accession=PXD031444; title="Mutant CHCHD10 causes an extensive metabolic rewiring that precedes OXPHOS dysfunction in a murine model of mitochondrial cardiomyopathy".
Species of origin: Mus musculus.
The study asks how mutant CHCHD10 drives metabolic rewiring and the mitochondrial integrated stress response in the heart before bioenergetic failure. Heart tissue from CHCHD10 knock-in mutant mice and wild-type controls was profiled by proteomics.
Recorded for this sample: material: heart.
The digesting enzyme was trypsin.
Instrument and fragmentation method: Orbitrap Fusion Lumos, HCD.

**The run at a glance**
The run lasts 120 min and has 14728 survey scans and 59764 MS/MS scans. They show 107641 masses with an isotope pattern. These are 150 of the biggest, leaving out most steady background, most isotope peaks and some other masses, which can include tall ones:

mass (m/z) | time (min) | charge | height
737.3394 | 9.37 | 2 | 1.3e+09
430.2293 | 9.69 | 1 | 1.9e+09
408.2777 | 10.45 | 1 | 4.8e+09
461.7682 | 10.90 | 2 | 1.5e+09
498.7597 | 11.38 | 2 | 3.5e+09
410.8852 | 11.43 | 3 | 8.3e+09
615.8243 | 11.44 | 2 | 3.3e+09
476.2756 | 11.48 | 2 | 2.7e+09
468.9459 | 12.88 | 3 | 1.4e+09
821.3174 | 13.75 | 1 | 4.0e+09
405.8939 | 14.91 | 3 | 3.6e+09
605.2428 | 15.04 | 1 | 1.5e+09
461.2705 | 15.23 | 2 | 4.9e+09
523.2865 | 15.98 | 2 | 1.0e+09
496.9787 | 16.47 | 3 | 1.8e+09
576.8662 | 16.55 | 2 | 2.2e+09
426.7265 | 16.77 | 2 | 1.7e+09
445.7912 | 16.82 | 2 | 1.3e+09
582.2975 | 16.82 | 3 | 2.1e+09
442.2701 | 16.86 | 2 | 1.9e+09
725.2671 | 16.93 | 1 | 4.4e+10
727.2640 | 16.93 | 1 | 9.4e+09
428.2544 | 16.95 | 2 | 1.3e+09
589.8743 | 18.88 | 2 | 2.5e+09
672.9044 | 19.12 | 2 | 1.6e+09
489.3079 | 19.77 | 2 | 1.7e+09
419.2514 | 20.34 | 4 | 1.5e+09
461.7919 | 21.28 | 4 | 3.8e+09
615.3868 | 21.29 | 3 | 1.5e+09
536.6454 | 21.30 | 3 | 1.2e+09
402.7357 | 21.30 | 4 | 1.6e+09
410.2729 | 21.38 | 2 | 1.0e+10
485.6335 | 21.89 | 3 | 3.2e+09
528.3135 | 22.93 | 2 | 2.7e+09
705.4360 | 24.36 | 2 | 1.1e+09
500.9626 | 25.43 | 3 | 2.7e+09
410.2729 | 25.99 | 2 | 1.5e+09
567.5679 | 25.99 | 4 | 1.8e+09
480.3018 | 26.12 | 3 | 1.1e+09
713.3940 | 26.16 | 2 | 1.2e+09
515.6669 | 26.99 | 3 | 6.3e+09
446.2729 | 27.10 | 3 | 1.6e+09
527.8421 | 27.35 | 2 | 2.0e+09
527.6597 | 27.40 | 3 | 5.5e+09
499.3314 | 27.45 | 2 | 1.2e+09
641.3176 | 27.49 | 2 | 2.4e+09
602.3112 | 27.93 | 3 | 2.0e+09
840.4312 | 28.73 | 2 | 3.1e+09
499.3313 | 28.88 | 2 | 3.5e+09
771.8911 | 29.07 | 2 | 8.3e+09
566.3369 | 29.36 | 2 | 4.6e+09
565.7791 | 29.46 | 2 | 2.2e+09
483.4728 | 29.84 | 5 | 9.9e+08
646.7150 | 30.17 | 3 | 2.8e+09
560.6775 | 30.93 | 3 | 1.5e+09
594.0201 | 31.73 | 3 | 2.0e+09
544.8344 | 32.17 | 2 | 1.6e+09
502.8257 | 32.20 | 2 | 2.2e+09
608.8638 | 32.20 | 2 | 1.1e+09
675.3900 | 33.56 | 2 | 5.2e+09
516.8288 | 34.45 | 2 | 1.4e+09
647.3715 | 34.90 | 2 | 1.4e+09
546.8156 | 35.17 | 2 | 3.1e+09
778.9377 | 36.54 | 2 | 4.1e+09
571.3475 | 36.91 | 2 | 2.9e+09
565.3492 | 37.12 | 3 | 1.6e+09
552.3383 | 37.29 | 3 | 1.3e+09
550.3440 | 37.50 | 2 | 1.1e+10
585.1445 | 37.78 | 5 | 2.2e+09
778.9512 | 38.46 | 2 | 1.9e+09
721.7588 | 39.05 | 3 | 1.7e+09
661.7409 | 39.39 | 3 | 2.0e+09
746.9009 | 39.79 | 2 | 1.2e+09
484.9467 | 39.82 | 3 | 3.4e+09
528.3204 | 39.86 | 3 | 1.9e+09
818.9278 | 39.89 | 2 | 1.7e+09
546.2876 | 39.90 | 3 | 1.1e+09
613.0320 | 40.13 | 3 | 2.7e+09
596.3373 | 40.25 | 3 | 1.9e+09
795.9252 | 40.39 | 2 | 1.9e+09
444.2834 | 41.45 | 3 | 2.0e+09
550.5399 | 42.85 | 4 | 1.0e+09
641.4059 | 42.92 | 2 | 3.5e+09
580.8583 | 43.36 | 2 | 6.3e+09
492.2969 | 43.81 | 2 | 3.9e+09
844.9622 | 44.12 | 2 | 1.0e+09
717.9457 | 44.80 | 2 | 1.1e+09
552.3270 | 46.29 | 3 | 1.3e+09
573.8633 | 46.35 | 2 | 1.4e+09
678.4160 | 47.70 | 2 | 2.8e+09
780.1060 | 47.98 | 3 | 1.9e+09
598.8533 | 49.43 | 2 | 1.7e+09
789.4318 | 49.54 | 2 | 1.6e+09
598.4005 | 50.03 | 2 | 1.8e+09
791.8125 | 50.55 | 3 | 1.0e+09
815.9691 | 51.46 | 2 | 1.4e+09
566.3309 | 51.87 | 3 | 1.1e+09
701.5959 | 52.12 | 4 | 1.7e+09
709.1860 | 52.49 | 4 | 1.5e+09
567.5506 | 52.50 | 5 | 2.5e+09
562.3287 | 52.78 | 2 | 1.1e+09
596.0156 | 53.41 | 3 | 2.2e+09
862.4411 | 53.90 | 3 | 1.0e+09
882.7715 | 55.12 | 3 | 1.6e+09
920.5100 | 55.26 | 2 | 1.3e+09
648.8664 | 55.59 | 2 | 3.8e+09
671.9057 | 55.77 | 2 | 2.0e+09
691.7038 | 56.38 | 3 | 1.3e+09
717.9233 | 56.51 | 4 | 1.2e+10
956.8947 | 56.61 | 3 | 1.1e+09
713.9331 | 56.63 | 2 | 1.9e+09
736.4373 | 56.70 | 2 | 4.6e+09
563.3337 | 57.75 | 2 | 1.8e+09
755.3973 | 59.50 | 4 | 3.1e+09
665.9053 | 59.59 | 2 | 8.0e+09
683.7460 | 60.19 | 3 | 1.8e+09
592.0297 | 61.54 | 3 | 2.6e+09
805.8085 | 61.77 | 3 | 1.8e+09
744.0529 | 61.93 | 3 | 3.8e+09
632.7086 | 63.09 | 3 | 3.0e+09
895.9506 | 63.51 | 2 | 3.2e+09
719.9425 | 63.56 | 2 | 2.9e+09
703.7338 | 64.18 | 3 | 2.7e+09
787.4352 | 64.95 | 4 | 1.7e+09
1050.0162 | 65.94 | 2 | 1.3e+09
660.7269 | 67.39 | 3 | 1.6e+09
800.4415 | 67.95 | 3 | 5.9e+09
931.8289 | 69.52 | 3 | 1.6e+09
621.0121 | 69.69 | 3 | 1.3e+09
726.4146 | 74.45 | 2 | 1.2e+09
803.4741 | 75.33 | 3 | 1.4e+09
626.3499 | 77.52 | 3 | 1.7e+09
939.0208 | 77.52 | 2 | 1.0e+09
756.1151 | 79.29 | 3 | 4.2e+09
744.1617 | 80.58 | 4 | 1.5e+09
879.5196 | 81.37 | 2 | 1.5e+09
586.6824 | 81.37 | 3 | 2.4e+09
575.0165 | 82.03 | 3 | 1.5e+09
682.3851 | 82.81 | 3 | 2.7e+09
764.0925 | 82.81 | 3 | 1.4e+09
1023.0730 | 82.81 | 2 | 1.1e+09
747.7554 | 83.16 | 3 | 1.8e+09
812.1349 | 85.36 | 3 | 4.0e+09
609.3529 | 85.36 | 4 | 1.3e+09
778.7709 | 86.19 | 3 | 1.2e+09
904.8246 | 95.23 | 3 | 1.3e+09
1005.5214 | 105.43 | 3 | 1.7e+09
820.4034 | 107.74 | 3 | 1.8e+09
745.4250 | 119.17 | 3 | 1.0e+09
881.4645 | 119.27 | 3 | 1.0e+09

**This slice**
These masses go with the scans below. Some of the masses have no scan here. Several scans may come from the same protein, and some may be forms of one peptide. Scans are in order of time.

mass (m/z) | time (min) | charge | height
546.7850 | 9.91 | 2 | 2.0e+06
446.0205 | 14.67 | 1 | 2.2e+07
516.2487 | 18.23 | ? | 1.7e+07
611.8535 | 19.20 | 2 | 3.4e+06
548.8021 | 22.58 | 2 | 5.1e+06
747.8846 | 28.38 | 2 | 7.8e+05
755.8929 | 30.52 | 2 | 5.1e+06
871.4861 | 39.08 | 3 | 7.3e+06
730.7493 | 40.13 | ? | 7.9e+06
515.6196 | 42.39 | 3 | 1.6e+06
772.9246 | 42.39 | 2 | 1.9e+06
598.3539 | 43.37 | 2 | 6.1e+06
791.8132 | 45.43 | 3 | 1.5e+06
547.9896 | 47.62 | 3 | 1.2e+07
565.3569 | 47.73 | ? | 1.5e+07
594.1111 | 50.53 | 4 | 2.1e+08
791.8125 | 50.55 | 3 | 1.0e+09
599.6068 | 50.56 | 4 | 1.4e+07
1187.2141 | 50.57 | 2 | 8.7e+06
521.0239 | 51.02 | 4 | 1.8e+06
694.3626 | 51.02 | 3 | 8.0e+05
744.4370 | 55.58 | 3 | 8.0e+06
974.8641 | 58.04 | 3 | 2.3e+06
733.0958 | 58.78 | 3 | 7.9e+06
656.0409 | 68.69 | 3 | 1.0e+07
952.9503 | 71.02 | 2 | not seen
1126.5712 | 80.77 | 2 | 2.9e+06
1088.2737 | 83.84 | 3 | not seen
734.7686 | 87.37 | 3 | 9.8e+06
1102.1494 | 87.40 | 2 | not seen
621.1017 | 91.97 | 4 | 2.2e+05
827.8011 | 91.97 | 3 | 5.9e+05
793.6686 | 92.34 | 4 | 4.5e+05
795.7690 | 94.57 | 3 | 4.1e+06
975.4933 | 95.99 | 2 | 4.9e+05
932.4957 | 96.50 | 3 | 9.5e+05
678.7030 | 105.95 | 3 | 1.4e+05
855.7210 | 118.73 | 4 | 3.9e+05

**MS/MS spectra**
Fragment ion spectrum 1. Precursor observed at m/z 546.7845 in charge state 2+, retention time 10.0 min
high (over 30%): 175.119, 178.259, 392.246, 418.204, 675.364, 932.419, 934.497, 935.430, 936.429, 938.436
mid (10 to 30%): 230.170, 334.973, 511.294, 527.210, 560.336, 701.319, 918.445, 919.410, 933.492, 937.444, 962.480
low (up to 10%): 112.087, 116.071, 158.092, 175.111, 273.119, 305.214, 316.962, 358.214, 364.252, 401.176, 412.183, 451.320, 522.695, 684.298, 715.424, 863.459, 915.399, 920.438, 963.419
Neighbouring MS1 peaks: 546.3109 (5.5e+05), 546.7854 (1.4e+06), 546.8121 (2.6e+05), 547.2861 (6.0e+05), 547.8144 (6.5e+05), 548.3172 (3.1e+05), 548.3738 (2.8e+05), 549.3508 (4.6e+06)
First choice: (tmtpro)-SPADQDR (confidence 85%)
Source protein: Signal recognition particle 19 kDa protein (Srp19, Q9D104)
Peak labels: 418.204 -> y3 | 175.119 -> y1 | 675.364 -> b4 | 392.246 -> b1 | 918.445 -> b6 | 701.319 -> y6 | 560.336 -> b3 | 527.210 -> int PADQD | 684.298 -> y6-NH3 | 158.092 -> y1-NH3 | 412.183 -> int PADQ | 364.252 -> a1 | 401.176 -> y3-NH3 | 112.087 -> imm R-NH3 | 273.119 -> y2-NH3 | 305.214 -> cleaved tag

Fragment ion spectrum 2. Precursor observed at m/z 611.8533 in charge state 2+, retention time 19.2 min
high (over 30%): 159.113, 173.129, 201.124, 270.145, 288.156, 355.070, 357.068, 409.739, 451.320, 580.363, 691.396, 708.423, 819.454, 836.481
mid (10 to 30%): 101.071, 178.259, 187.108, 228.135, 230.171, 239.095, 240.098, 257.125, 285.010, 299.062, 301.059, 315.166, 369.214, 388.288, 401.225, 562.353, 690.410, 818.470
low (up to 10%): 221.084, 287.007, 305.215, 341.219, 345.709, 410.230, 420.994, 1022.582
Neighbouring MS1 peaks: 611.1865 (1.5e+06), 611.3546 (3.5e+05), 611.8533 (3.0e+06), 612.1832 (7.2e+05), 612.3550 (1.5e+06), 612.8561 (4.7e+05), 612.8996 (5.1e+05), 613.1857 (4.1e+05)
First choice: SISVQQEK(tmtpro) (confidence 99%)
Source protein: ATP synthase peripheral stalk subunit b, mitochondrial (Atp5pb, Q9CQQ7)
Peak labels: 451.320 -> y1 | 580.363 -> y2 | 708.423 -> y3 | 270.145 -> b3-H2O | 173.129 -> a2 | 409.739 -> y4-H2O²⁺ | 201.124 -> b2 | 836.481 -> y4 | 819.454 -> y4-NH3 | 159.113 -> int SV-CO | 288.156 -> b3 | 691.396 -> y3-NH3 | 187.108 -> int SV | 369.214 -> b4-H2O | 818.470 -> y4-H2O | 562.353 -> y2-H2O | 315.166 -> int SVQ | 228.135 -> int VQ | 257.125 -> int QQ | 690.410 -> y3-H2O | 101.071 -> imm Q | 410.230 -> y4-NH3²⁺ | 1022.582 -> y6 | 305.215 -> cleaved tag

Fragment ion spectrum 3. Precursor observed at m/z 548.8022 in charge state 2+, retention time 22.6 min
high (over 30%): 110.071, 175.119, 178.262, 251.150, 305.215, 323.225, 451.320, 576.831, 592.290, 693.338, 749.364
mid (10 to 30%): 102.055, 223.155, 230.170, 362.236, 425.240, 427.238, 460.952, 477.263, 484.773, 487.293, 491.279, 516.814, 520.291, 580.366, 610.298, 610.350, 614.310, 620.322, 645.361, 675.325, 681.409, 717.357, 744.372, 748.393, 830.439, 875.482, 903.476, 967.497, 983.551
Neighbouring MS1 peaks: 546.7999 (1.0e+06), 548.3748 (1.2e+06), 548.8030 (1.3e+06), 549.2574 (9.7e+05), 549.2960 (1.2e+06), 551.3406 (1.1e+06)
First choice: unassigned

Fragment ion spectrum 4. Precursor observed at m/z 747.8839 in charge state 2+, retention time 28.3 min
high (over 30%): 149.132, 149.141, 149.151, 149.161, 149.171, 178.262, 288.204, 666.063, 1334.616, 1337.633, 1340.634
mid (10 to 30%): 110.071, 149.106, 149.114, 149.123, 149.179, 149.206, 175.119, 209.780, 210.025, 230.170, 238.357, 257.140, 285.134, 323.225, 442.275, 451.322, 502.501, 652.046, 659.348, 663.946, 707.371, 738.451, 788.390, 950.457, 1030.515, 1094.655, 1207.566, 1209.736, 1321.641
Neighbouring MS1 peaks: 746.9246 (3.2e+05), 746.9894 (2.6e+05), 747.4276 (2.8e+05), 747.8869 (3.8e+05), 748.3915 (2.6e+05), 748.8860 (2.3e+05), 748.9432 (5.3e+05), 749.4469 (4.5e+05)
First choice: (tmtpro)-C(cam)LEENQELR (confidence 90%)
Source protein: NF-kappa-B essential modulator (Ikbkg, O88522)
Peak labels: 288.204 -> y2 | 659.348 -> y5 | 788.390 -> y6 | 707.371 -> b3 | 1030.515 -> y8 | 175.119 -> y1 | 1207.566 -> b7 | 950.457 -> b5

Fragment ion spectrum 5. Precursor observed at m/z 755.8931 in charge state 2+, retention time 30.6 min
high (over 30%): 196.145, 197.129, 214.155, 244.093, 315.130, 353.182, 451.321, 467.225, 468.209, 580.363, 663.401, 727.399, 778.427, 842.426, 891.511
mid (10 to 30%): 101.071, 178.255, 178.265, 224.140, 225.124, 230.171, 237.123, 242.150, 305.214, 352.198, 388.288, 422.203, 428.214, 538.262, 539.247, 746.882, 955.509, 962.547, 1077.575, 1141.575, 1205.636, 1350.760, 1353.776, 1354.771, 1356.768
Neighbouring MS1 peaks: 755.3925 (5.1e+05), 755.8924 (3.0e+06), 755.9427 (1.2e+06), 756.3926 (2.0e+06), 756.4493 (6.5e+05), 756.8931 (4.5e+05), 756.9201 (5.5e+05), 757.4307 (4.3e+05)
First choice: QIQDAIDM(ox)EK(tmtpro) (confidence 99%)
Source protein: ATP synthase peripheral stalk subunit b, mitochondrial (Atp5pb, Q9CQQ7)
Peak labels: 778.427 -> y4-CH4SO | 451.321 -> y1 | 468.209 -> b4-NH3 | 842.426 -> y4 | 214.155 -> a2 | 663.401 -> y3-CH4SO | 580.363 -> y2 | 353.182 -> b3-NH3 | 727.399 -> y3 | 891.511 -> y5-CH4SO | 244.093 -> int QD | 315.130 -> int QDA | 467.225 -> b4-H2O | 242.150 -> b2 | 955.509 -> y5 | 1077.575 -> y7-CH4SO | 101.071 -> a1 | 962.547 -> y6-CH4SO | 539.247 -> b5-NH3 | 224.140 -> b2-H2O | 305.214 -> cleaved tag | 538.262 -> b5-H2O | 225.124 -> b2-NH3 | 352.198 -> b3-H2O | 746.882 -> parent-H2O²⁺ | 428.214 -> int IQDA | 1205.636 -> y8-CH4SO | 1141.575 -> y7

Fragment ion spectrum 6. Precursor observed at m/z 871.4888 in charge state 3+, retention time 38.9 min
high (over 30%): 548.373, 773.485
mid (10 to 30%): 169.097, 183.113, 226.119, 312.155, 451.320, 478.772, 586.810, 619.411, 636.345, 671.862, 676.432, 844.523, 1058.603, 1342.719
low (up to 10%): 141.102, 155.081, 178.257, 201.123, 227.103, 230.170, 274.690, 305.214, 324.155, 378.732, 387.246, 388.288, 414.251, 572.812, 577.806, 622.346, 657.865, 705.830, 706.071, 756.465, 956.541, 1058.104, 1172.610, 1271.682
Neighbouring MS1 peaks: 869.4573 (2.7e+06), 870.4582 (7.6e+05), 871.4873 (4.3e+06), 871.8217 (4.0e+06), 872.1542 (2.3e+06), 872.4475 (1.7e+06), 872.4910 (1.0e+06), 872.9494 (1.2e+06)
First choice: (tmtpro)-RIIDINSPGPC(cam)YFLNPK(tmtpro) (confidence 45%); alternatively (tmtpro)-PHSTQFLPPVEMIGPGAPK(tmtpro) picked at isotope +1 (confidence 25%)
The fragments do not clearly separate these candidates.
Source protein: Protein CIMAP1C (CIMAP1C, Q810P2), if the peptide is right
Peak labels for the first candidate: 548.373 -> y2 | 671.862 -> y8²⁺ | 451.320 -> y1 | 1342.719 -> y8 | 274.690 -> y2²⁺ | 305.214 -> cleaved tag

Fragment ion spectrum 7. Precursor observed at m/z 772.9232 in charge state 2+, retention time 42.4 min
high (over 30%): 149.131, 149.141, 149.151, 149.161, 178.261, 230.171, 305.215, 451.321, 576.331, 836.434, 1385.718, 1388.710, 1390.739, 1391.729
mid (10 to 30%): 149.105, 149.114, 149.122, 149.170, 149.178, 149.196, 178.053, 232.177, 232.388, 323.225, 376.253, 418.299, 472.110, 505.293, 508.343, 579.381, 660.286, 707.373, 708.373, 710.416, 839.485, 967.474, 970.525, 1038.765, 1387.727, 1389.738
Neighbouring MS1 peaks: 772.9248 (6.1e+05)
First choice: (tmtpro)-AEAMQMAGK(tmtpro) (confidence 99%)
Source protein: Dihydroxyacetone phosphate acyltransferase (Gnpat, P98192)
Peak labels: 305.215 -> cleaved tag | 451.321 -> y1 | 576.331 -> b3 | 579.381 -> y3 | 376.253 -> b1 | 508.343 -> y2 | 505.293 -> b2 | 707.373 -> b4 | 710.416 -> y4

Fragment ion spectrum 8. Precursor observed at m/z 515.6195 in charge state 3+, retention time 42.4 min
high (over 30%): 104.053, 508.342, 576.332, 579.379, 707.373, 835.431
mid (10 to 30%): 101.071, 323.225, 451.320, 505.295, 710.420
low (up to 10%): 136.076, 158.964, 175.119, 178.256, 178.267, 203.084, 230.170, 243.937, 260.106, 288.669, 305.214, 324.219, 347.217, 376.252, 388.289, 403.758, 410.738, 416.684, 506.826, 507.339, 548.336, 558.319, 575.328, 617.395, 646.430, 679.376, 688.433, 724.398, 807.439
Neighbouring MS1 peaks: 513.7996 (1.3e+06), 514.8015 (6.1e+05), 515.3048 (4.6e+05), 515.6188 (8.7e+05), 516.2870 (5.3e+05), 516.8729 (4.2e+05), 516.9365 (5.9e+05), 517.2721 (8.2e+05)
Same neutral mass as scan 7, in a different charge state and at about the same time. Recurring here: that scan's b1, b2, b3, b4, y1, y2, y3 and y4.
First choice: (tmtpro)-AEAMQMAGK(tmtpro) (confidence 99%)
Source protein: Dihydroxyacetone phosphate acyltransferase (Gnpat, P98192)
Peak labels: 576.332 -> b3 | 508.342 -> y2 | 707.373 -> b4 | 579.379 -> y3 | 104.053 -> imm M | 835.431 -> b5 | 505.295 -> b2 | 451.320 -> y1 | 710.420 -> y4 | 101.071 -> imm Q | 305.214 -> cleaved tag | 376.252 -> b1 | 260.106 -> int MQ | 679.376 -> a4 | 548.336 -> a3 | 558.319 -> b3-H2O | 203.084 -> int AM | 807.439 -> a5

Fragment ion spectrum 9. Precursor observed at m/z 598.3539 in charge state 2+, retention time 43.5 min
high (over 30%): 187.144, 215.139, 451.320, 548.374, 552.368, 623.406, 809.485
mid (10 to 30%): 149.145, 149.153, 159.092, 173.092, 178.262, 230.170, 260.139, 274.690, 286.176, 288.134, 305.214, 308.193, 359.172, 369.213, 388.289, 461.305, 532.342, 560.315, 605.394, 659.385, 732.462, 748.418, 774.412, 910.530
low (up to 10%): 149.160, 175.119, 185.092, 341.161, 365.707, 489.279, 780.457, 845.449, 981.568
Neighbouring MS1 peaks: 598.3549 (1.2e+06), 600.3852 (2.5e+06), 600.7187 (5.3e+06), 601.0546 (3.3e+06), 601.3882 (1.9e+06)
First choice: TLATWATK(tmtpro) (confidence 99%)
Source protein: Importin subunit beta-1 (Kpnb1, P70168)
Peak labels: 623.406 -> y3 | 552.368 -> y2 | 451.320 -> y1 | 215.139 -> b2 | 187.144 -> a2 | 809.485 -> y4 | 159.092 -> imm W | 286.176 -> b3 | 260.139 -> int TW-CO | 173.092 -> int AT | 605.394 -> y3-H2O | 369.213 -> b4-H2O | 305.214 -> cleaved tag | 288.134 -> int TW | 910.530 -> y5 | 359.172 -> int ATW | 341.161 -> int ATW-H2O | 981.568 -> y6

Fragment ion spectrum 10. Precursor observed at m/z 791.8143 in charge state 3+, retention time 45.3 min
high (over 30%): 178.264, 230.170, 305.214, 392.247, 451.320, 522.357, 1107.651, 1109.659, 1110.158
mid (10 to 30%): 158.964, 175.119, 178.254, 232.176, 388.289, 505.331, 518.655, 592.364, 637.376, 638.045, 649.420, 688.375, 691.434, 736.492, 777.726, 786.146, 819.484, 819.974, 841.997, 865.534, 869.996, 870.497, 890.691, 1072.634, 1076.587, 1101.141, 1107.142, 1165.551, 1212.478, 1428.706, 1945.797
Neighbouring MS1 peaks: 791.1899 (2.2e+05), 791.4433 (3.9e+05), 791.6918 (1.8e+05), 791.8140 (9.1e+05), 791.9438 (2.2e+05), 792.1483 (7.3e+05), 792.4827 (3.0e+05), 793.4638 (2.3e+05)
First choice: (tmtpro)-SISVQQEK(tmtpro)ETIAK(tmtpro) (confidence 99%)
Source protein: ATP synthase peripheral stalk subunit b, mitochondrial (Atp5pb, Q9CQQ7)
Peak labels: 522.357 -> y2 | 451.320 -> y1 | 392.247 -> b1 | 305.214 -> cleaved tag | 736.492 -> y4 | 786.146 -> parent-NH3³⁺ | 505.331 -> b2 | 819.484 -> b5 | 691.434 -> b4 | 592.364 -> b3 | 841.997 -> y9²⁺ | 649.420 -> y6²⁺ | 870.497 -> b10²⁺ M+1 | 1076.587 -> b7 | 865.534 -> y5 | 869.996 -> b10²⁺

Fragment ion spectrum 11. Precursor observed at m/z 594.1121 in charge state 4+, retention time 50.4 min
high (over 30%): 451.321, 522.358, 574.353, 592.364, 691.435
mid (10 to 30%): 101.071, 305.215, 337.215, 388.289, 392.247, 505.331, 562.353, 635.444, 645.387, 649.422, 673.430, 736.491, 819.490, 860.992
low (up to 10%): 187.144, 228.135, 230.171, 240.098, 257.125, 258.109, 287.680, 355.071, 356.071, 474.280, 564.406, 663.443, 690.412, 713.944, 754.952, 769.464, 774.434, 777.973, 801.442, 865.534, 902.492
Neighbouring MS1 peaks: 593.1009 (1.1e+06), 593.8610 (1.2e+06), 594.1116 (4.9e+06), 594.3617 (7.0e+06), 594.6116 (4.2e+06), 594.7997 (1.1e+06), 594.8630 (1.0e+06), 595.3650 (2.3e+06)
The same neutral mass as scan 10, in a different charge state, but 5 min later. The peaks in common include scan 10's b3, b4, b5, y1, y2, y4, y5 and y6²⁺.
First choice: (tmtpro)-SISVQQEK(tmtpro)ETIAK(tmtpro) (confidence 99%)
Source protein: ATP synthase peripheral stalk subunit b, mitochondrial (Atp5pb, Q9CQQ7)
Peak labels: 522.358 -> y2 | 592.364 -> b3 | 691.435 -> b4 | 451.321 -> y1 | 574.353 -> b3-H2O | 819.490 -> b5 | 635.444 -> y3 | 505.331 -> b2 | 562.353 -> int EK(tmtpro) | 305.215 -> cleaved tag | 649.422 -> y6²⁺ | 860.992 -> b10-H2O²⁺ | 736.491 -> y4 | 101.071 -> imm Q | 392.247 -> b1 | 240.098 -> int QE-H2O | 777.973 -> y8²⁺ | 713.944 -> y7²⁺ | 754.952 -> b8²⁺ | 865.534 -> y5 | 690.412 -> int QEK(tmtpro) | 228.135 -> int VQ | 257.125 -> int QQ | 663.443 -> a4 | 769.464 -> y8-NH3²⁺ | 258.109 -> int QE

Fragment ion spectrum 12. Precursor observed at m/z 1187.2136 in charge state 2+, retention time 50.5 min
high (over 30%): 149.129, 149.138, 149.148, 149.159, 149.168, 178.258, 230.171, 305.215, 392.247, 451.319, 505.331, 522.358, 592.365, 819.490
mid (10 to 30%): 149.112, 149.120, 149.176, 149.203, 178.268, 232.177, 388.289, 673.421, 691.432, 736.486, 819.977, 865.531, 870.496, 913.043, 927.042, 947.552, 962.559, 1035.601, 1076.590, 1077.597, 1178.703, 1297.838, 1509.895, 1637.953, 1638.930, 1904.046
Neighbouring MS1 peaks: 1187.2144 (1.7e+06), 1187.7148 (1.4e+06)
Same neutral mass as scan 11, at another charge and at about the same time. Shared peaks include that scan's b2, b3, b4, b5, y1, y2, y4 and y5.
First choice: (tmtpro)-SISVQQEK(tmtpro)ETIAK(tmtpro) (confidence 99%)
Source protein: ATP synthase peripheral stalk subunit b, mitochondrial (Atp5pb, Q9CQQ7)
Peak labels: 392.247 -> b1 | 451.319 -> y1 | 522.358 -> y2 | 505.331 -> b2 | 592.365 -> b3 | 305.215 -> cleaved tag | 819.490 -> b5 | 691.432 -> b4 | 1178.703 -> parent-NH3²⁺ | 736.486 -> y4 | 1077.597 -> b7 M+1 | 865.531 -> y5 | 1076.590 -> b7 | 673.421 -> b4-H2O | 1297.838 -> y6 | 947.552 -> b6 | 1637.953 -> b9

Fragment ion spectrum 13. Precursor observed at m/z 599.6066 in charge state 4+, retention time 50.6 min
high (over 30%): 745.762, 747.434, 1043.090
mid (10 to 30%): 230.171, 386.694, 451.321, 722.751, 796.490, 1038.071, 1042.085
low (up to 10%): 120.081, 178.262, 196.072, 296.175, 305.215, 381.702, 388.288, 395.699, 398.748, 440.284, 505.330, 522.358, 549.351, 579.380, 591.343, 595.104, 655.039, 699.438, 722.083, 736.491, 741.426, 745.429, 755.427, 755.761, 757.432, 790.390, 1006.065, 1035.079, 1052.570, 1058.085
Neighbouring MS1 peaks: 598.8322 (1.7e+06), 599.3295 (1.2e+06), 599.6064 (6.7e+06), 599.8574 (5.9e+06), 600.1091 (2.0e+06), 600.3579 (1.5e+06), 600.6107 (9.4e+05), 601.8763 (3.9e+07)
First choice: (tmtpro)-SISVQQEK(tmtpro)ETIAK(tmtpro) and a sodium ion in place of a proton (+21.982 Da), position not fixed by the fragments (confidence 40%)
Source protein: ATP synthase peripheral stalk subunit b, mitochondrial (Atp5pb, Q9CQQ7), if the peptide is right
Peak labels: 451.321 -> y1 | 305.215 -> cleaved tag | 522.358 -> y2 | 757.432 -> b8-NH3²⁺ | 595.104 -> parent-H2O⁴⁺ | 505.330 -> b2 | 736.491 -> y4

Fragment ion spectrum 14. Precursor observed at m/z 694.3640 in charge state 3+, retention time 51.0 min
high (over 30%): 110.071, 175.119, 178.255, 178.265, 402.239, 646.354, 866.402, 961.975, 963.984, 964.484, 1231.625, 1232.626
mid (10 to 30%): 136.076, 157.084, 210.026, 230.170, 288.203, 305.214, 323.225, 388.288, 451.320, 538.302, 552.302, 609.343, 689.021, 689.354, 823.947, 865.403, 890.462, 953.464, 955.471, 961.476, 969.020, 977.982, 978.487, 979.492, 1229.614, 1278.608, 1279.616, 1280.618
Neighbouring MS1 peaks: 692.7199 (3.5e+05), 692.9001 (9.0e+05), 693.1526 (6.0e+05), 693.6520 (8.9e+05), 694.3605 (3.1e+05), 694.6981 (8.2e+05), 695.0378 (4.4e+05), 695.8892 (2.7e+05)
First choice: (tmtpro)-NRLDYHISVQNMMR (confidence 90%)
Source protein: ATP synthase peripheral stalk subunit b, mitochondrial (Atp5pb, Q9CQQ7)
Peak labels: 175.119 -> y1 | 402.239 -> b4²⁺ | 110.071 -> imm H | 979.492 -> y8 M+1 | 552.302 -> b6²⁺ | 865.403 -> y7 | 978.487 -> y8 | 305.214 -> cleaved tag | 136.076 -> imm Y | 1278.608 -> y10

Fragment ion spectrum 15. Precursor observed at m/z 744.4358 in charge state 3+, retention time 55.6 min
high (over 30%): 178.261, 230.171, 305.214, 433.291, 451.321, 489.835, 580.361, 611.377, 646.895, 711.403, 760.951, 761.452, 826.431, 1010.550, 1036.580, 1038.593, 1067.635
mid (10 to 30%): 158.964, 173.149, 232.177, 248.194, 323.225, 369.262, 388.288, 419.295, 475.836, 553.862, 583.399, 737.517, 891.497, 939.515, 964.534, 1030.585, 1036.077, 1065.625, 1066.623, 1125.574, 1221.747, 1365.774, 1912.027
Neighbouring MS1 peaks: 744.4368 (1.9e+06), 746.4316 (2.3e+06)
First choice: (tmtpro)-K(tmtpro)QIQDAIDMEK(tmtpro) (confidence 99%)
Source protein: ATP synthase peripheral stalk subunit b, mitochondrial (Atp5pb, Q9CQQ7)
Peak labels: 611.377 -> b5²⁺ | 451.321 -> y1 | 711.403 -> y3 | 826.431 -> y4 | 646.895 -> b6²⁺ | 305.214 -> cleaved tag | 433.291 -> b2²⁺ | 761.452 -> b8²⁺ M+1 | 760.951 -> b8²⁺ | 489.835 -> b3²⁺ | 580.361 -> y2 | 1010.550 -> y6 | 369.262 -> b1²⁺ | 553.862 -> b4²⁺ | 939.515 -> y5 | 1125.574 -> y7 | 737.517 -> b1 | 1221.747 -> b5

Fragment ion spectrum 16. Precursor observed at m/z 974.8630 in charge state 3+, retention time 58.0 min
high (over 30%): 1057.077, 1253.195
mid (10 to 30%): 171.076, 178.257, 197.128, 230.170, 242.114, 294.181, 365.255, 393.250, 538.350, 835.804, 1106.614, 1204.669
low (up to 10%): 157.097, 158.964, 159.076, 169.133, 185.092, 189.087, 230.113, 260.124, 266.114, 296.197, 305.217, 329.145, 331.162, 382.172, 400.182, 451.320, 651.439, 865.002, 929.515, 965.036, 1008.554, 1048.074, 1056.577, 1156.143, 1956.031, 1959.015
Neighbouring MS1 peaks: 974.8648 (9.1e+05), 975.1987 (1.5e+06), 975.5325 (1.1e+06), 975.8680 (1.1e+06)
First choice: TSAASPPVVPSAEQPRPIVEEELSK(tmtpro) (confidence 99%)
Source protein: Protein phosphatase inhibitor 2 (Ppp1r2, Q9DCL8)
Peak labels: 1057.077 -> y16²⁺ | 1253.195 -> y20²⁺ | 1204.669 -> y19²⁺ | 393.250 -> int PPVV | 294.181 -> int PPV | 1106.614 -> y17²⁺ | 197.128 -> int PV | 242.114 -> b3-H2O | 538.350 -> y2 | 171.076 -> b2-H2O | 169.133 -> int PV-CO | 1156.143 -> y18²⁺ | 451.320 -> y1 | 159.076 -> int SA | 296.197 -> int PVV | 185.092 -> int SP | 1048.074 -> y16-H2O²⁺ | 157.097 -> int SP-CO | 260.124 -> b3 | 965.036 -> y14²⁺ | 329.145 -> int AEQ | 400.182 -> b5-H2O | 1008.554 -> y15²⁺ | 651.439 -> y3 | 189.087 -> b2 | 230.113 -> int SAA | 929.515 -> y13²⁺ | 331.162 -> b4 | 865.002 -> y12²⁺ | 305.217 -> cleaved tag

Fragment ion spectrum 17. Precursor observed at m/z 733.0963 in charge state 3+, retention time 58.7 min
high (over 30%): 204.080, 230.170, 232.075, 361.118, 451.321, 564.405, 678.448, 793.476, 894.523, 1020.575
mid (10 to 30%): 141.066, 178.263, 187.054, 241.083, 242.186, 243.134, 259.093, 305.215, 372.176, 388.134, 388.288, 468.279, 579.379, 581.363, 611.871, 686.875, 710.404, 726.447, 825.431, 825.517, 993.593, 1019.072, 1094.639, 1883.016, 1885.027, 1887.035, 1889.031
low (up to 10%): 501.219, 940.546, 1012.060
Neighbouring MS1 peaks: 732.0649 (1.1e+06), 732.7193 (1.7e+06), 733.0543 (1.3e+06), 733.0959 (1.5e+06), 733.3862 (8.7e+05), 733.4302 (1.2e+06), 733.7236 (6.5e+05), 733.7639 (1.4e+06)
First choice: (tmtpro)-YIEDK(tmtpro)DVFQK(tmtpro) (confidence 99%)
Source protein: Cullin-1 (Cul1, Q9WTX6)
Peak labels: 451.321 -> y1 | 305.215 -> cleaved tag | 825.431 -> b4 | 726.447 -> y3 | 468.279 -> b1 | 825.517 -> y4 | 579.379 -> y2 | 710.404 -> b3 | 581.363 -> b2 | 940.546 -> y5

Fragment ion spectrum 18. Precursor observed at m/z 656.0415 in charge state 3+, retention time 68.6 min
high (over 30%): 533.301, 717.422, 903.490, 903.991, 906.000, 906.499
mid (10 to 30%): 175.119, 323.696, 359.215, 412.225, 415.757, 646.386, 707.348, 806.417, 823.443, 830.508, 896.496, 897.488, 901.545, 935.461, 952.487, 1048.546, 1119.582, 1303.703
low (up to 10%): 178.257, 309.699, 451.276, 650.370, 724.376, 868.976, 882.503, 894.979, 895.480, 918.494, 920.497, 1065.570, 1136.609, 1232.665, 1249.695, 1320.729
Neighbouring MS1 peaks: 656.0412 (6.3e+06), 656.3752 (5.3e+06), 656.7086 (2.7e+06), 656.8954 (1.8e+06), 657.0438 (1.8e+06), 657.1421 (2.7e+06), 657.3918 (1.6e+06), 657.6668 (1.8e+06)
First choice: (tmtpro)-NNIALALEVTYRER (confidence 99%)
Source protein: ATP synthase peripheral stalk subunit b, mitochondrial (Atp5pb, Q9CQQ7)
Peak labels: 717.422 -> b4 | 533.301 -> b2 | 175.119 -> y1 | 935.461 -> y7-NH3 | 646.386 -> b3 | 901.545 -> b6 | 1119.582 -> y9-NH3 | 412.225 -> y6²⁺ | 806.417 -> y6-NH3 | 896.496 -> b13²⁺ | 1048.546 -> y8-NH3 | 823.443 -> y6 | 707.348 -> y5-NH3 | 830.508 -> b5 | 952.487 -> y7 | 1303.703 -> y11-NH3 | 1136.609 -> y9 | 724.376 -> y5 | 1065.570 -> y8 | 1320.729 -> y11 | 1232.665 -> y10-NH3 | 650.370 -> parent-NH3³⁺ | 1249.695 -> y10

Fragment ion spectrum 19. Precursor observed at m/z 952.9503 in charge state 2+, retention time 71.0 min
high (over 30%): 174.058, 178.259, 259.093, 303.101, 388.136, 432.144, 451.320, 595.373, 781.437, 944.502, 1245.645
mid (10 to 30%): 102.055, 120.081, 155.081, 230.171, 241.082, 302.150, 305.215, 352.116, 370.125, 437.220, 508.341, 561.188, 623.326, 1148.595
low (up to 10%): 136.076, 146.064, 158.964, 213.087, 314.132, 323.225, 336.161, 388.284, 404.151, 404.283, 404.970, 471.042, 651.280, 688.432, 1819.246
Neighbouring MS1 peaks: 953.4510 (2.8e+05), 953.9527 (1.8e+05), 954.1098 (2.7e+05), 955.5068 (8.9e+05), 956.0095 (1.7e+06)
First choice: (ac)-MEEEVPGFYGESGK(tmtpro) (confidence 99%)
Source protein: RCC1 and BTB domain-containing protein 2 (Rcbtb2, Q99LJ7)
Peak labels: 1245.645 -> y9 | 259.093 -> int EE | 303.101 -> b2 | 432.144 -> b3 | 781.437 -> y5 | 595.373 -> y3 | 944.502 -> y6 | 174.058 -> b1 | 451.320 -> y1 | 388.136 -> int EEE | 370.125 -> int EEE-H2O | 508.341 -> y2 | 561.188 -> b4 | 241.082 -> int EE-H2O | 302.150 -> int PGF | 623.326 -> y9²⁺ | 305.215 -> cleaved tag | 1148.595 -> y8 | 102.055 -> imm E | 120.081 -> imm F | 155.081 -> int PG | 146.064 -> a1 | 651.280 -> int PGFYGE | 404.151 -> a3 | 136.076 -> imm Y

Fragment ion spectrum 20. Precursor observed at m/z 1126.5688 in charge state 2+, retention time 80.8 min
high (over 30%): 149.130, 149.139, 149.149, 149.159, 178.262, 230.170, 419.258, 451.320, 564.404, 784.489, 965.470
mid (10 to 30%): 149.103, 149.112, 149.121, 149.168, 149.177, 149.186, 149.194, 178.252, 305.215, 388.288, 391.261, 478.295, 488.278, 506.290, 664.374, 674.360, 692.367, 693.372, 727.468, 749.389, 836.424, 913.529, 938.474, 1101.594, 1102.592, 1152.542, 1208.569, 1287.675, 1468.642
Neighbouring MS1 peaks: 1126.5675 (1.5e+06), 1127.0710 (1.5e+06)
First choice: (tmtpro)-NSWGSEWGMEGYIK(tmtpro) (confidence 99%)
Source protein: Procathepsin L (Ctsl, P06797)
Peak labels: 451.320 -> y1 | 419.258 -> b1 | 965.470 -> b6 | 564.404 -> y2 | 784.489 -> y4 | 749.389 -> b4 | 506.290 -> b2 | 664.374 -> a3 | 478.295 -> a2 | 836.424 -> b5 | 913.529 -> y5 | 1208.569 -> b8 | 1102.592 -> y7 M+1 | 391.261 -> a1 | 1101.594 -> y7 | 692.367 -> b3 | 305.215 -> cleaved tag | 488.278 -> b2-H2O | 1287.675 -> y8 | 674.360 -> b3-H2O | 727.468 -> y3 | 1468.642 -> b10

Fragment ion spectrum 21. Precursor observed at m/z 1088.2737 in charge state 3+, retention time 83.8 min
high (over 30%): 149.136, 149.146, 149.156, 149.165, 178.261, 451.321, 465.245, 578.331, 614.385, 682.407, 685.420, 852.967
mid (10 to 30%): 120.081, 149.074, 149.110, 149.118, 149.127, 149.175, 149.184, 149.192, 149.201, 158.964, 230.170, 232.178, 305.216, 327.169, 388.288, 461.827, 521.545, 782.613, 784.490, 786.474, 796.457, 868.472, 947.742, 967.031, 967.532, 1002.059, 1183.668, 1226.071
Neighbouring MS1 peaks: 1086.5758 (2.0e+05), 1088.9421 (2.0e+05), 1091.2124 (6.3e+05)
First choice: (tmtpro)-C(cam)IPQK(tmtpro)QPEDVQAFVTEVAYK(tmtpro) (confidence 90%)
Source protein: Dihydroxyacetone phosphate acyltransferase (Gnpat, P98192)
Peak labels: 465.245 -> b1 | 451.321 -> y1 | 852.967 -> b9²⁺ | 578.331 -> b2 | 685.420 -> y3 | 682.407 -> b6²⁺ | 614.385 -> y2 | 784.490 -> y4 | 305.216 -> cleaved tag | 120.081 -> imm F

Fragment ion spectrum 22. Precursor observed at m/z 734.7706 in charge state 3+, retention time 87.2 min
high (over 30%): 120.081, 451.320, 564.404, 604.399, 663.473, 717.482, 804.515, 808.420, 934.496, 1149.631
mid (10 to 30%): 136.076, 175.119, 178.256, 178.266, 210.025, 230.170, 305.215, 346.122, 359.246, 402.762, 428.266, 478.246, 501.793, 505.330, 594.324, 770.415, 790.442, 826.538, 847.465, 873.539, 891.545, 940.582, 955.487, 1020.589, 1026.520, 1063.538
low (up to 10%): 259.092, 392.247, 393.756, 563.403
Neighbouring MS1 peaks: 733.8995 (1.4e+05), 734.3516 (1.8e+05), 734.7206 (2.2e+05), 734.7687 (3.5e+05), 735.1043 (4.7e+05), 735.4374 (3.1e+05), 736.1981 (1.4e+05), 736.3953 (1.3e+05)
First choice: (tmtpro)-SIVLSSEEINYVIK(tmtpro) (confidence 99%)
Source protein: Dihydroxyacetone phosphate acyltransferase (Gnpat, P98192)
Peak labels: 564.404 -> y2 | 451.320 -> y1 | 604.399 -> b3 | 717.482 -> b4 | 1149.631 -> b8 | 663.473 -> y3 | 804.515 -> b5 | 505.330 -> b2 | 1020.589 -> b7 | 826.538 -> y4 | 873.539 -> b6-H2O | 305.215 -> cleaved tag | 136.076 -> imm Y | 891.545 -> b6 | 346.122 -> int SEE | 940.582 -> y5 | 259.092 -> int EE | 392.247 -> b1

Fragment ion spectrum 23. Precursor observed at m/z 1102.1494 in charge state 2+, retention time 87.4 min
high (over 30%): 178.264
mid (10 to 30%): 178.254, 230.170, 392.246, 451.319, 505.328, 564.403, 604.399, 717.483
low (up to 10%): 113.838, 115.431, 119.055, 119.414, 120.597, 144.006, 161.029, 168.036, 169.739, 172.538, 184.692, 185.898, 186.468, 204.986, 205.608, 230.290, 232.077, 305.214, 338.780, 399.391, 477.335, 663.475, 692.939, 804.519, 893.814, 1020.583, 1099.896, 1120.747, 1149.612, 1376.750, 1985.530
First choice: (tmtpro)-SIVLSSEEINYVIK(tmtpro) picked at isotope +1 (confidence 99%)
Source protein: Dihydroxyacetone phosphate acyltransferase (Gnpat, P98192)
Peak labels: 451.319 -> y1 | 604.399 -> b3 | 392.246 -> b1 | 564.403 -> y2 | 505.328 -> b2 | 717.483 -> b4 | 305.214 -> cleaved tag | 663.475 -> y3 | 477.335 -> a2 | 1149.612 -> b8 | 1020.583 -> b7 | 804.519 -> b5 | 1376.750 -> b10

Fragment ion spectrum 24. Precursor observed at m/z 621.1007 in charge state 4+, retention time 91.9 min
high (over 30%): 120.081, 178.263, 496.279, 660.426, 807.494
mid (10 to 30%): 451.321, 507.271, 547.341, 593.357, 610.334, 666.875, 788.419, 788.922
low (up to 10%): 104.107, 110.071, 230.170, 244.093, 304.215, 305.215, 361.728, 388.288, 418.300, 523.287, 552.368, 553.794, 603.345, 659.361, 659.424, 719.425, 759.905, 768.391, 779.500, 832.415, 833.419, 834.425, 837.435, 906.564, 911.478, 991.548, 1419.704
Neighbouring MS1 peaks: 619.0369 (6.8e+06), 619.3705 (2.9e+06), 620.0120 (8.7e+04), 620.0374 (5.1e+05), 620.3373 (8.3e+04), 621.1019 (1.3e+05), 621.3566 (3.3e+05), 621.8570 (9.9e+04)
First choice: (tmtpro)-IELFVGGELIDPGDDRK(tmtpro) (confidence 99%)
Source protein: Ubiquitin carboxyl-terminal hydrolase 9X (Usp9x, P70398)
Peak labels: 496.279 -> y6²⁺ | 660.426 -> b3 | 807.494 -> b4 | 120.081 -> imm F | 547.341 -> b2 | 451.321 -> y1 | 788.922 -> y12²⁺ M+1 | 788.419 -> y12²⁺ | 610.334 -> y8²⁺ | 666.875 -> y9²⁺ | 361.728 -> y3²⁺ | 418.300 -> b1 | 553.794 -> y7²⁺ | 759.905 -> y11²⁺ | 305.215 -> cleaved tag | 304.215 -> y2²⁺ | 779.500 -> a4 | 244.093 -> int GGE | 991.548 -> y6 | 906.564 -> b5

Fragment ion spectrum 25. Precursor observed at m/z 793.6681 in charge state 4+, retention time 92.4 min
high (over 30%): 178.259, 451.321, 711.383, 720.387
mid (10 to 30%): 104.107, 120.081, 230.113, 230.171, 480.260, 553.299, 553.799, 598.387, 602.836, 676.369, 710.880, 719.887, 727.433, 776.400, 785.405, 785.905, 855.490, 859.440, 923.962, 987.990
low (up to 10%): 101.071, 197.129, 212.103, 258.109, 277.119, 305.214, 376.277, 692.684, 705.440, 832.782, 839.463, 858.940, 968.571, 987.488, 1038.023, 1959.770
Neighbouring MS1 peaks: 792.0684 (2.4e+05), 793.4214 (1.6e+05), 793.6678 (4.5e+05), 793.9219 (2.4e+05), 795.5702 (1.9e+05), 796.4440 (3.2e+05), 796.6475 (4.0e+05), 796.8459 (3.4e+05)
First choice: not identified

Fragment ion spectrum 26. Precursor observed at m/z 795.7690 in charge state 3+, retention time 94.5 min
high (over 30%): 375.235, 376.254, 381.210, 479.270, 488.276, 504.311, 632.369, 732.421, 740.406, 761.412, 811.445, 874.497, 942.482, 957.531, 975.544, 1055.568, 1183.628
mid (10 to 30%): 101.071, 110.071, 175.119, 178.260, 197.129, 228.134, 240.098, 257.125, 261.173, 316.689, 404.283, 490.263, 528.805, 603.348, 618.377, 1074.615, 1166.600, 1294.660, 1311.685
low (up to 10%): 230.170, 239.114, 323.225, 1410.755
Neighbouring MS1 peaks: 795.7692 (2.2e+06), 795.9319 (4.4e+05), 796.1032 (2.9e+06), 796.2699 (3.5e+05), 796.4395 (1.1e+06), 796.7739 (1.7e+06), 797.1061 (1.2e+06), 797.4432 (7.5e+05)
First choice: (tmtpro)-AQQEITVQQLMAHLDSIR (confidence 99%)
Source protein: Coiled-coil domain-containing protein 90B, mitochondrial (Ccdc90b, Q8C3X2)
Peak labels: 761.412 -> b4 | 942.482 -> y8 | 375.235 -> y3 | 874.497 -> b5 | 504.311 -> b2 | 632.369 -> b3 | 1055.568 -> y9 | 811.445 -> y7 | 1183.628 -> y10 | 975.544 -> b6 | 740.406 -> y6 | 957.531 -> b6-H2O | 376.254 -> b1 | 1311.685 -> y11 | 110.071 -> imm H | 175.119 -> y1 | 603.348 -> y5 | 257.125 -> int QQ | 1294.660 -> y11-NH3 | 101.071 -> imm Q | 1074.615 -> b7 | 228.134 -> int VQ | 1166.600 -> y10-NH3 | 490.263 -> y4 | 1410.755 -> y12

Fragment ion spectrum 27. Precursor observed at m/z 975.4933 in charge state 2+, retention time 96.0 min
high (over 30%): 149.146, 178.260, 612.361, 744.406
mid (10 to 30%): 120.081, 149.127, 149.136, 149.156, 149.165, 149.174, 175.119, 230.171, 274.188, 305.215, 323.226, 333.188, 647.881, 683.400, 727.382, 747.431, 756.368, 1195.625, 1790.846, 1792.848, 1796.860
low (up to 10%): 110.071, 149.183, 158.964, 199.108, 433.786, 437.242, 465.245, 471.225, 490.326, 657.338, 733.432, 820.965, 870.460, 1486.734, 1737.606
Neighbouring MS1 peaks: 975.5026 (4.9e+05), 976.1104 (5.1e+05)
First choice: (tmtpro)-C(cam)GYAPVEFFLEGTR (confidence 70%)
Source protein: Dihydroxyacetone phosphate acyltransferase (Gnpat, P98192), if the peptide is right
Peak labels: 120.081 -> imm F | 175.119 -> y1 | 756.368 -> b4 | 305.215 -> cleaved tag | 333.188 -> y3 | 465.245 -> b1 | 437.242 -> a1 | 657.338 -> a3

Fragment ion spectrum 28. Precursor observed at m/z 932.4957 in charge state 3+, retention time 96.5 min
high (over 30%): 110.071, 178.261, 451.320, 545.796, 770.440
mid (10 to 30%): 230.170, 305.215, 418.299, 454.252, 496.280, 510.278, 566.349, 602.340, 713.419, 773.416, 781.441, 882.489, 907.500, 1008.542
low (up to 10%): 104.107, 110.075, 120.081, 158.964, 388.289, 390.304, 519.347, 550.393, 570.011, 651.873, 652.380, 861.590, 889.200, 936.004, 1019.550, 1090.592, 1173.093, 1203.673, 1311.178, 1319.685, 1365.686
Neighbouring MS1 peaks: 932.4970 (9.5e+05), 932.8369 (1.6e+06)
First choice: (tmtpro)-LTFDTHALVQDLETHGFDK(tmtpro) (confidence 90%)
Source protein: Coiled-coil domain-containing protein 90B, mitochondrial (Ccdc90b, Q8C3X2)
Peak labels: 545.796 -> b7²⁺ | 770.440 -> y4 | 451.320 -> y1 | 110.071 -> imm H | 882.489 -> b5 | 781.441 -> b4 | 510.278 -> b6²⁺ | 1008.542 -> y6 | 602.340 -> b8²⁺ | 305.215 -> cleaved tag | 418.299 -> b1 | 907.500 -> y5 | 773.416 -> b11²⁺ | 566.349 -> y2 | 713.419 -> y3 | 454.252 -> y5²⁺ | 1019.550 -> b6 | 652.380 -> b9²⁺ M+1 | 1090.592 -> b7 | 651.873 -> b9²⁺ | 1173.093 -> b18²⁺ | 1203.673 -> b8 | 519.347 -> b2 | 936.004 -> b14-H2O²⁺ | 120.081 -> imm F | 390.304 -> a1

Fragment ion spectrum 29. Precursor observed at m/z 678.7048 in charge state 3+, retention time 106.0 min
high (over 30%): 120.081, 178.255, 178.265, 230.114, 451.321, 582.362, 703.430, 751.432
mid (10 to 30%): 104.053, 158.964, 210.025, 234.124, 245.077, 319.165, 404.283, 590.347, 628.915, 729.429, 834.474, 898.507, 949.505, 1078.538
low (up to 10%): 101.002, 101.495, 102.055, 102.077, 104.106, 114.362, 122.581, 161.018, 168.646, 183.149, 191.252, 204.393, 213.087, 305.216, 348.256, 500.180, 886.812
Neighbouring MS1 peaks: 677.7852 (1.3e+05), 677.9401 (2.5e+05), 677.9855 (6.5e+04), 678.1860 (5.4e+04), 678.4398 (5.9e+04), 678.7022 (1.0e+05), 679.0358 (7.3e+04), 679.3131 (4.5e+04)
First choice: (tmtpro)-VDALMDEINFMK(tmtpro) (confidence 99%)
Source protein: Keratin, type II cytoskeletal 5 (Krt5, Q922U2) (or a close relative), a common contaminant
Peak labels: 120.081 -> imm F | 703.430 -> b4 | 582.362 -> y2 | 451.321 -> y1 | 590.347 -> b3 | 1078.538 -> b7 | 834.474 -> b5 | 104.053 -> imm M | 729.429 -> y3 | 949.505 -> b6 | 404.283 -> b1 | 245.077 -> int DE | 305.216 -> cleaved tag | 102.055 -> imm E

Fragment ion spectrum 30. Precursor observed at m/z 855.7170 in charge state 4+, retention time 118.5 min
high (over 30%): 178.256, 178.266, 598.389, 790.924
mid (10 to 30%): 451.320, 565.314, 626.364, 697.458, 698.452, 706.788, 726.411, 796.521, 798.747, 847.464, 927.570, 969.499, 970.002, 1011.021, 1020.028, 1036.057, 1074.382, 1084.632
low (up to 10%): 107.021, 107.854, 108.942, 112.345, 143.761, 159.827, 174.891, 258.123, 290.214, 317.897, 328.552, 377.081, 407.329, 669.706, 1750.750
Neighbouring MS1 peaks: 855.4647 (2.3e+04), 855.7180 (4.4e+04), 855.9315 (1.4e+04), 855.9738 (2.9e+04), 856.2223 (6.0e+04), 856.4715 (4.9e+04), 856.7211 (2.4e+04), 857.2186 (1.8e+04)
First choice: (tmtpro)-SSK(tmtpro)NPEEAELEDTLNQVMVVFK(tmtpro) (confidence 99%)
Source protein: Cullin-1 (Cul1, Q9WTX6)
Peak labels: 790.924 -> b9²⁺ | 598.389 -> y2 | 847.464 -> b10²⁺ | 451.320 -> y1 | 796.521 -> y4 | 970.002 -> b12²⁺ M+1 | 927.570 -> y5 | 697.458 -> y3 | 1011.021 -> b13-H2O²⁺ | 726.411 -> b8²⁺ | 1020.028 -> b13²⁺ | 969.499 -> b12²⁺ | 626.364 -> b6²⁺

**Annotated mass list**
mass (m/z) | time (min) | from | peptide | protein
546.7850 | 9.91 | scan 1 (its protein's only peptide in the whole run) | (tmtpro)-SPADQDR | Srp19 (rests on one peptide)
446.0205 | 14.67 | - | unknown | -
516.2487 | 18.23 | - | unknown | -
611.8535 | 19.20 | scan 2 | SISVQQEK(tmtpro) | Atp5pb
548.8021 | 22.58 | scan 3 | unknown | -
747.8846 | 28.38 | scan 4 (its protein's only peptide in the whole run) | (tmtpro)-C(cam)LEENQELR | Ikbkg (rests on one peptide)
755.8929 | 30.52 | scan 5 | QIQDAIDM(ox)EK(tmtpro) | Atp5pb
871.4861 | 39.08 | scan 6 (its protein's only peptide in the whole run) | (tmtpro)-RIIDINSPGPC(cam)YFLNPK(tmtpro) (only a guess) | CIMAP1C, if the peptide is right (rests on one peptide)
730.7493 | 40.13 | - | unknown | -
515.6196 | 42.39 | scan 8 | (tmtpro)-AEAMQMAGK(tmtpro) | Gnpat
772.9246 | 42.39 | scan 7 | (tmtpro)-AEAMQMAGK(tmtpro) | Gnpat
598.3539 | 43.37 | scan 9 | TLATWATK(tmtpro) | Kpnb1
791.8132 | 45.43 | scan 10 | (tmtpro)-SISVQQEK(tmtpro)ETIAK(tmtpro) | Atp5pb
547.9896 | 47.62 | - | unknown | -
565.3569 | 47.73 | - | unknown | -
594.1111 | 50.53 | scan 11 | (tmtpro)-SISVQQEK(tmtpro)ETIAK(tmtpro) | Atp5pb
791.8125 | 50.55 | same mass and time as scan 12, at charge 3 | (tmtpro)-SISVQQEK(tmtpro)ETIAK(tmtpro) | Atp5pb
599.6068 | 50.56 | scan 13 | (tmtpro)-SISVQQEK(tmtpro)ETIAK(tmtpro) and a sodium ion in place of a proton (+21.982 Da), position not fixed by the fragments (only a guess) | Atp5pb, if the peptide is right
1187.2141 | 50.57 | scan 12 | (tmtpro)-SISVQQEK(tmtpro)ETIAK(tmtpro) | Atp5pb
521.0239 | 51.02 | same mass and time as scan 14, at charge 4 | (tmtpro)-NRLDYHISVQNMMR | Atp5pb
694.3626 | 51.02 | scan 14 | (tmtpro)-NRLDYHISVQNMMR | Atp5pb
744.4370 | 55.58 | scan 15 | (tmtpro)-K(tmtpro)QIQDAIDMEK(tmtpro) | Atp5pb
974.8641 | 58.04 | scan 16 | TSAASPPVVPSAEQPRPIVEEELSK(tmtpro) | Ppp1r2
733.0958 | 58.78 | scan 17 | (tmtpro)-YIEDK(tmtpro)DVFQK(tmtpro) | Cul1
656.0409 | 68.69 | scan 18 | (tmtpro)-NNIALALEVTYRER | Atp5pb
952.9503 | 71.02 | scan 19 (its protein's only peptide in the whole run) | (ac)-MEEEVPGFYGESGK(tmtpro) | Rcbtb2 (rests on one peptide)
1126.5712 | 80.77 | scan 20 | (tmtpro)-NSWGSEWGMEGYIK(tmtpro) | Ctsl
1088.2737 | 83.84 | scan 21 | (tmtpro)-C(cam)IPQK(tmtpro)QPEDVQAFVTEVAYK(tmtpro) | Gnpat
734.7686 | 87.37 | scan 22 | (tmtpro)-SIVLSSEEINYVIK(tmtpro) | Gnpat
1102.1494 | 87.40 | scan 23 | (tmtpro)-SIVLSSEEINYVIK(tmtpro) picked at isotope +1 | Gnpat
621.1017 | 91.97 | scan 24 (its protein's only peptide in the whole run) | (tmtpro)-IELFVGGELIDPGDDRK(tmtpro) | Usp9x (rests on one peptide)
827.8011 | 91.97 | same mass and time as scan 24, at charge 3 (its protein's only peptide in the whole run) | (tmtpro)-IELFVGGELIDPGDDRK(tmtpro) | Usp9x (rests on one peptide)
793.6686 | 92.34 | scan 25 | unknown | -
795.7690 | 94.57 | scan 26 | (tmtpro)-AQQEITVQQLMAHLDSIR | Ccdc90b
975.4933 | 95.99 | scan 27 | (tmtpro)-C(cam)GYAPVEFFLEGTR (uncertain) | Gnpat, if the peptide is right
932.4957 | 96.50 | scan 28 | (tmtpro)-LTFDTHALVQDLETHGFDK(tmtpro) | Ccdc90b
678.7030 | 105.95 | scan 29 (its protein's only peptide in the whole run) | (tmtpro)-VDALMDEINFMK(tmtpro) | Krt5 (or a close relative), a contaminant (rests on one peptide)
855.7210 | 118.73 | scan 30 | (tmtpro)-SSK(tmtpro)NPEEAELEDTLNQVMVVFK(tmtpro) | Cul1

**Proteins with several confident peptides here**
- Scans 2, 5, 10, 11, 12, 14, 15 and 18: 6 peptides of ATP synthase peripheral stalk subunit b, mitochondrial (Atp5pb, Q9CQQ7). These scans cover residues 144-154, 172-185, 195-208 and 226-238 of its 256 residues. Scan 13 may belong here too.
- Scans 7, 8, 21, 22 and 23: 3 peptides of Dihydroxyacetone phosphate acyltransferase (Gnpat, P98192). These scans cover residues 72-85, 352-371 and 545-553 of its 678 residues. Scan 27 may belong here too.
- Scans 17 and 30: 2 peptides of Cullin-1 (Cul1, Q9WTX6). These scans cover residues 433-464 of its 776 residues.
- Scans 26 and 28: 2 peptides of Coiled-coil domain-containing protein 90B, mitochondrial (Ccdc90b, Q8C3X2). These scans cover residues 59-77 and 106-123 of its 256 residues.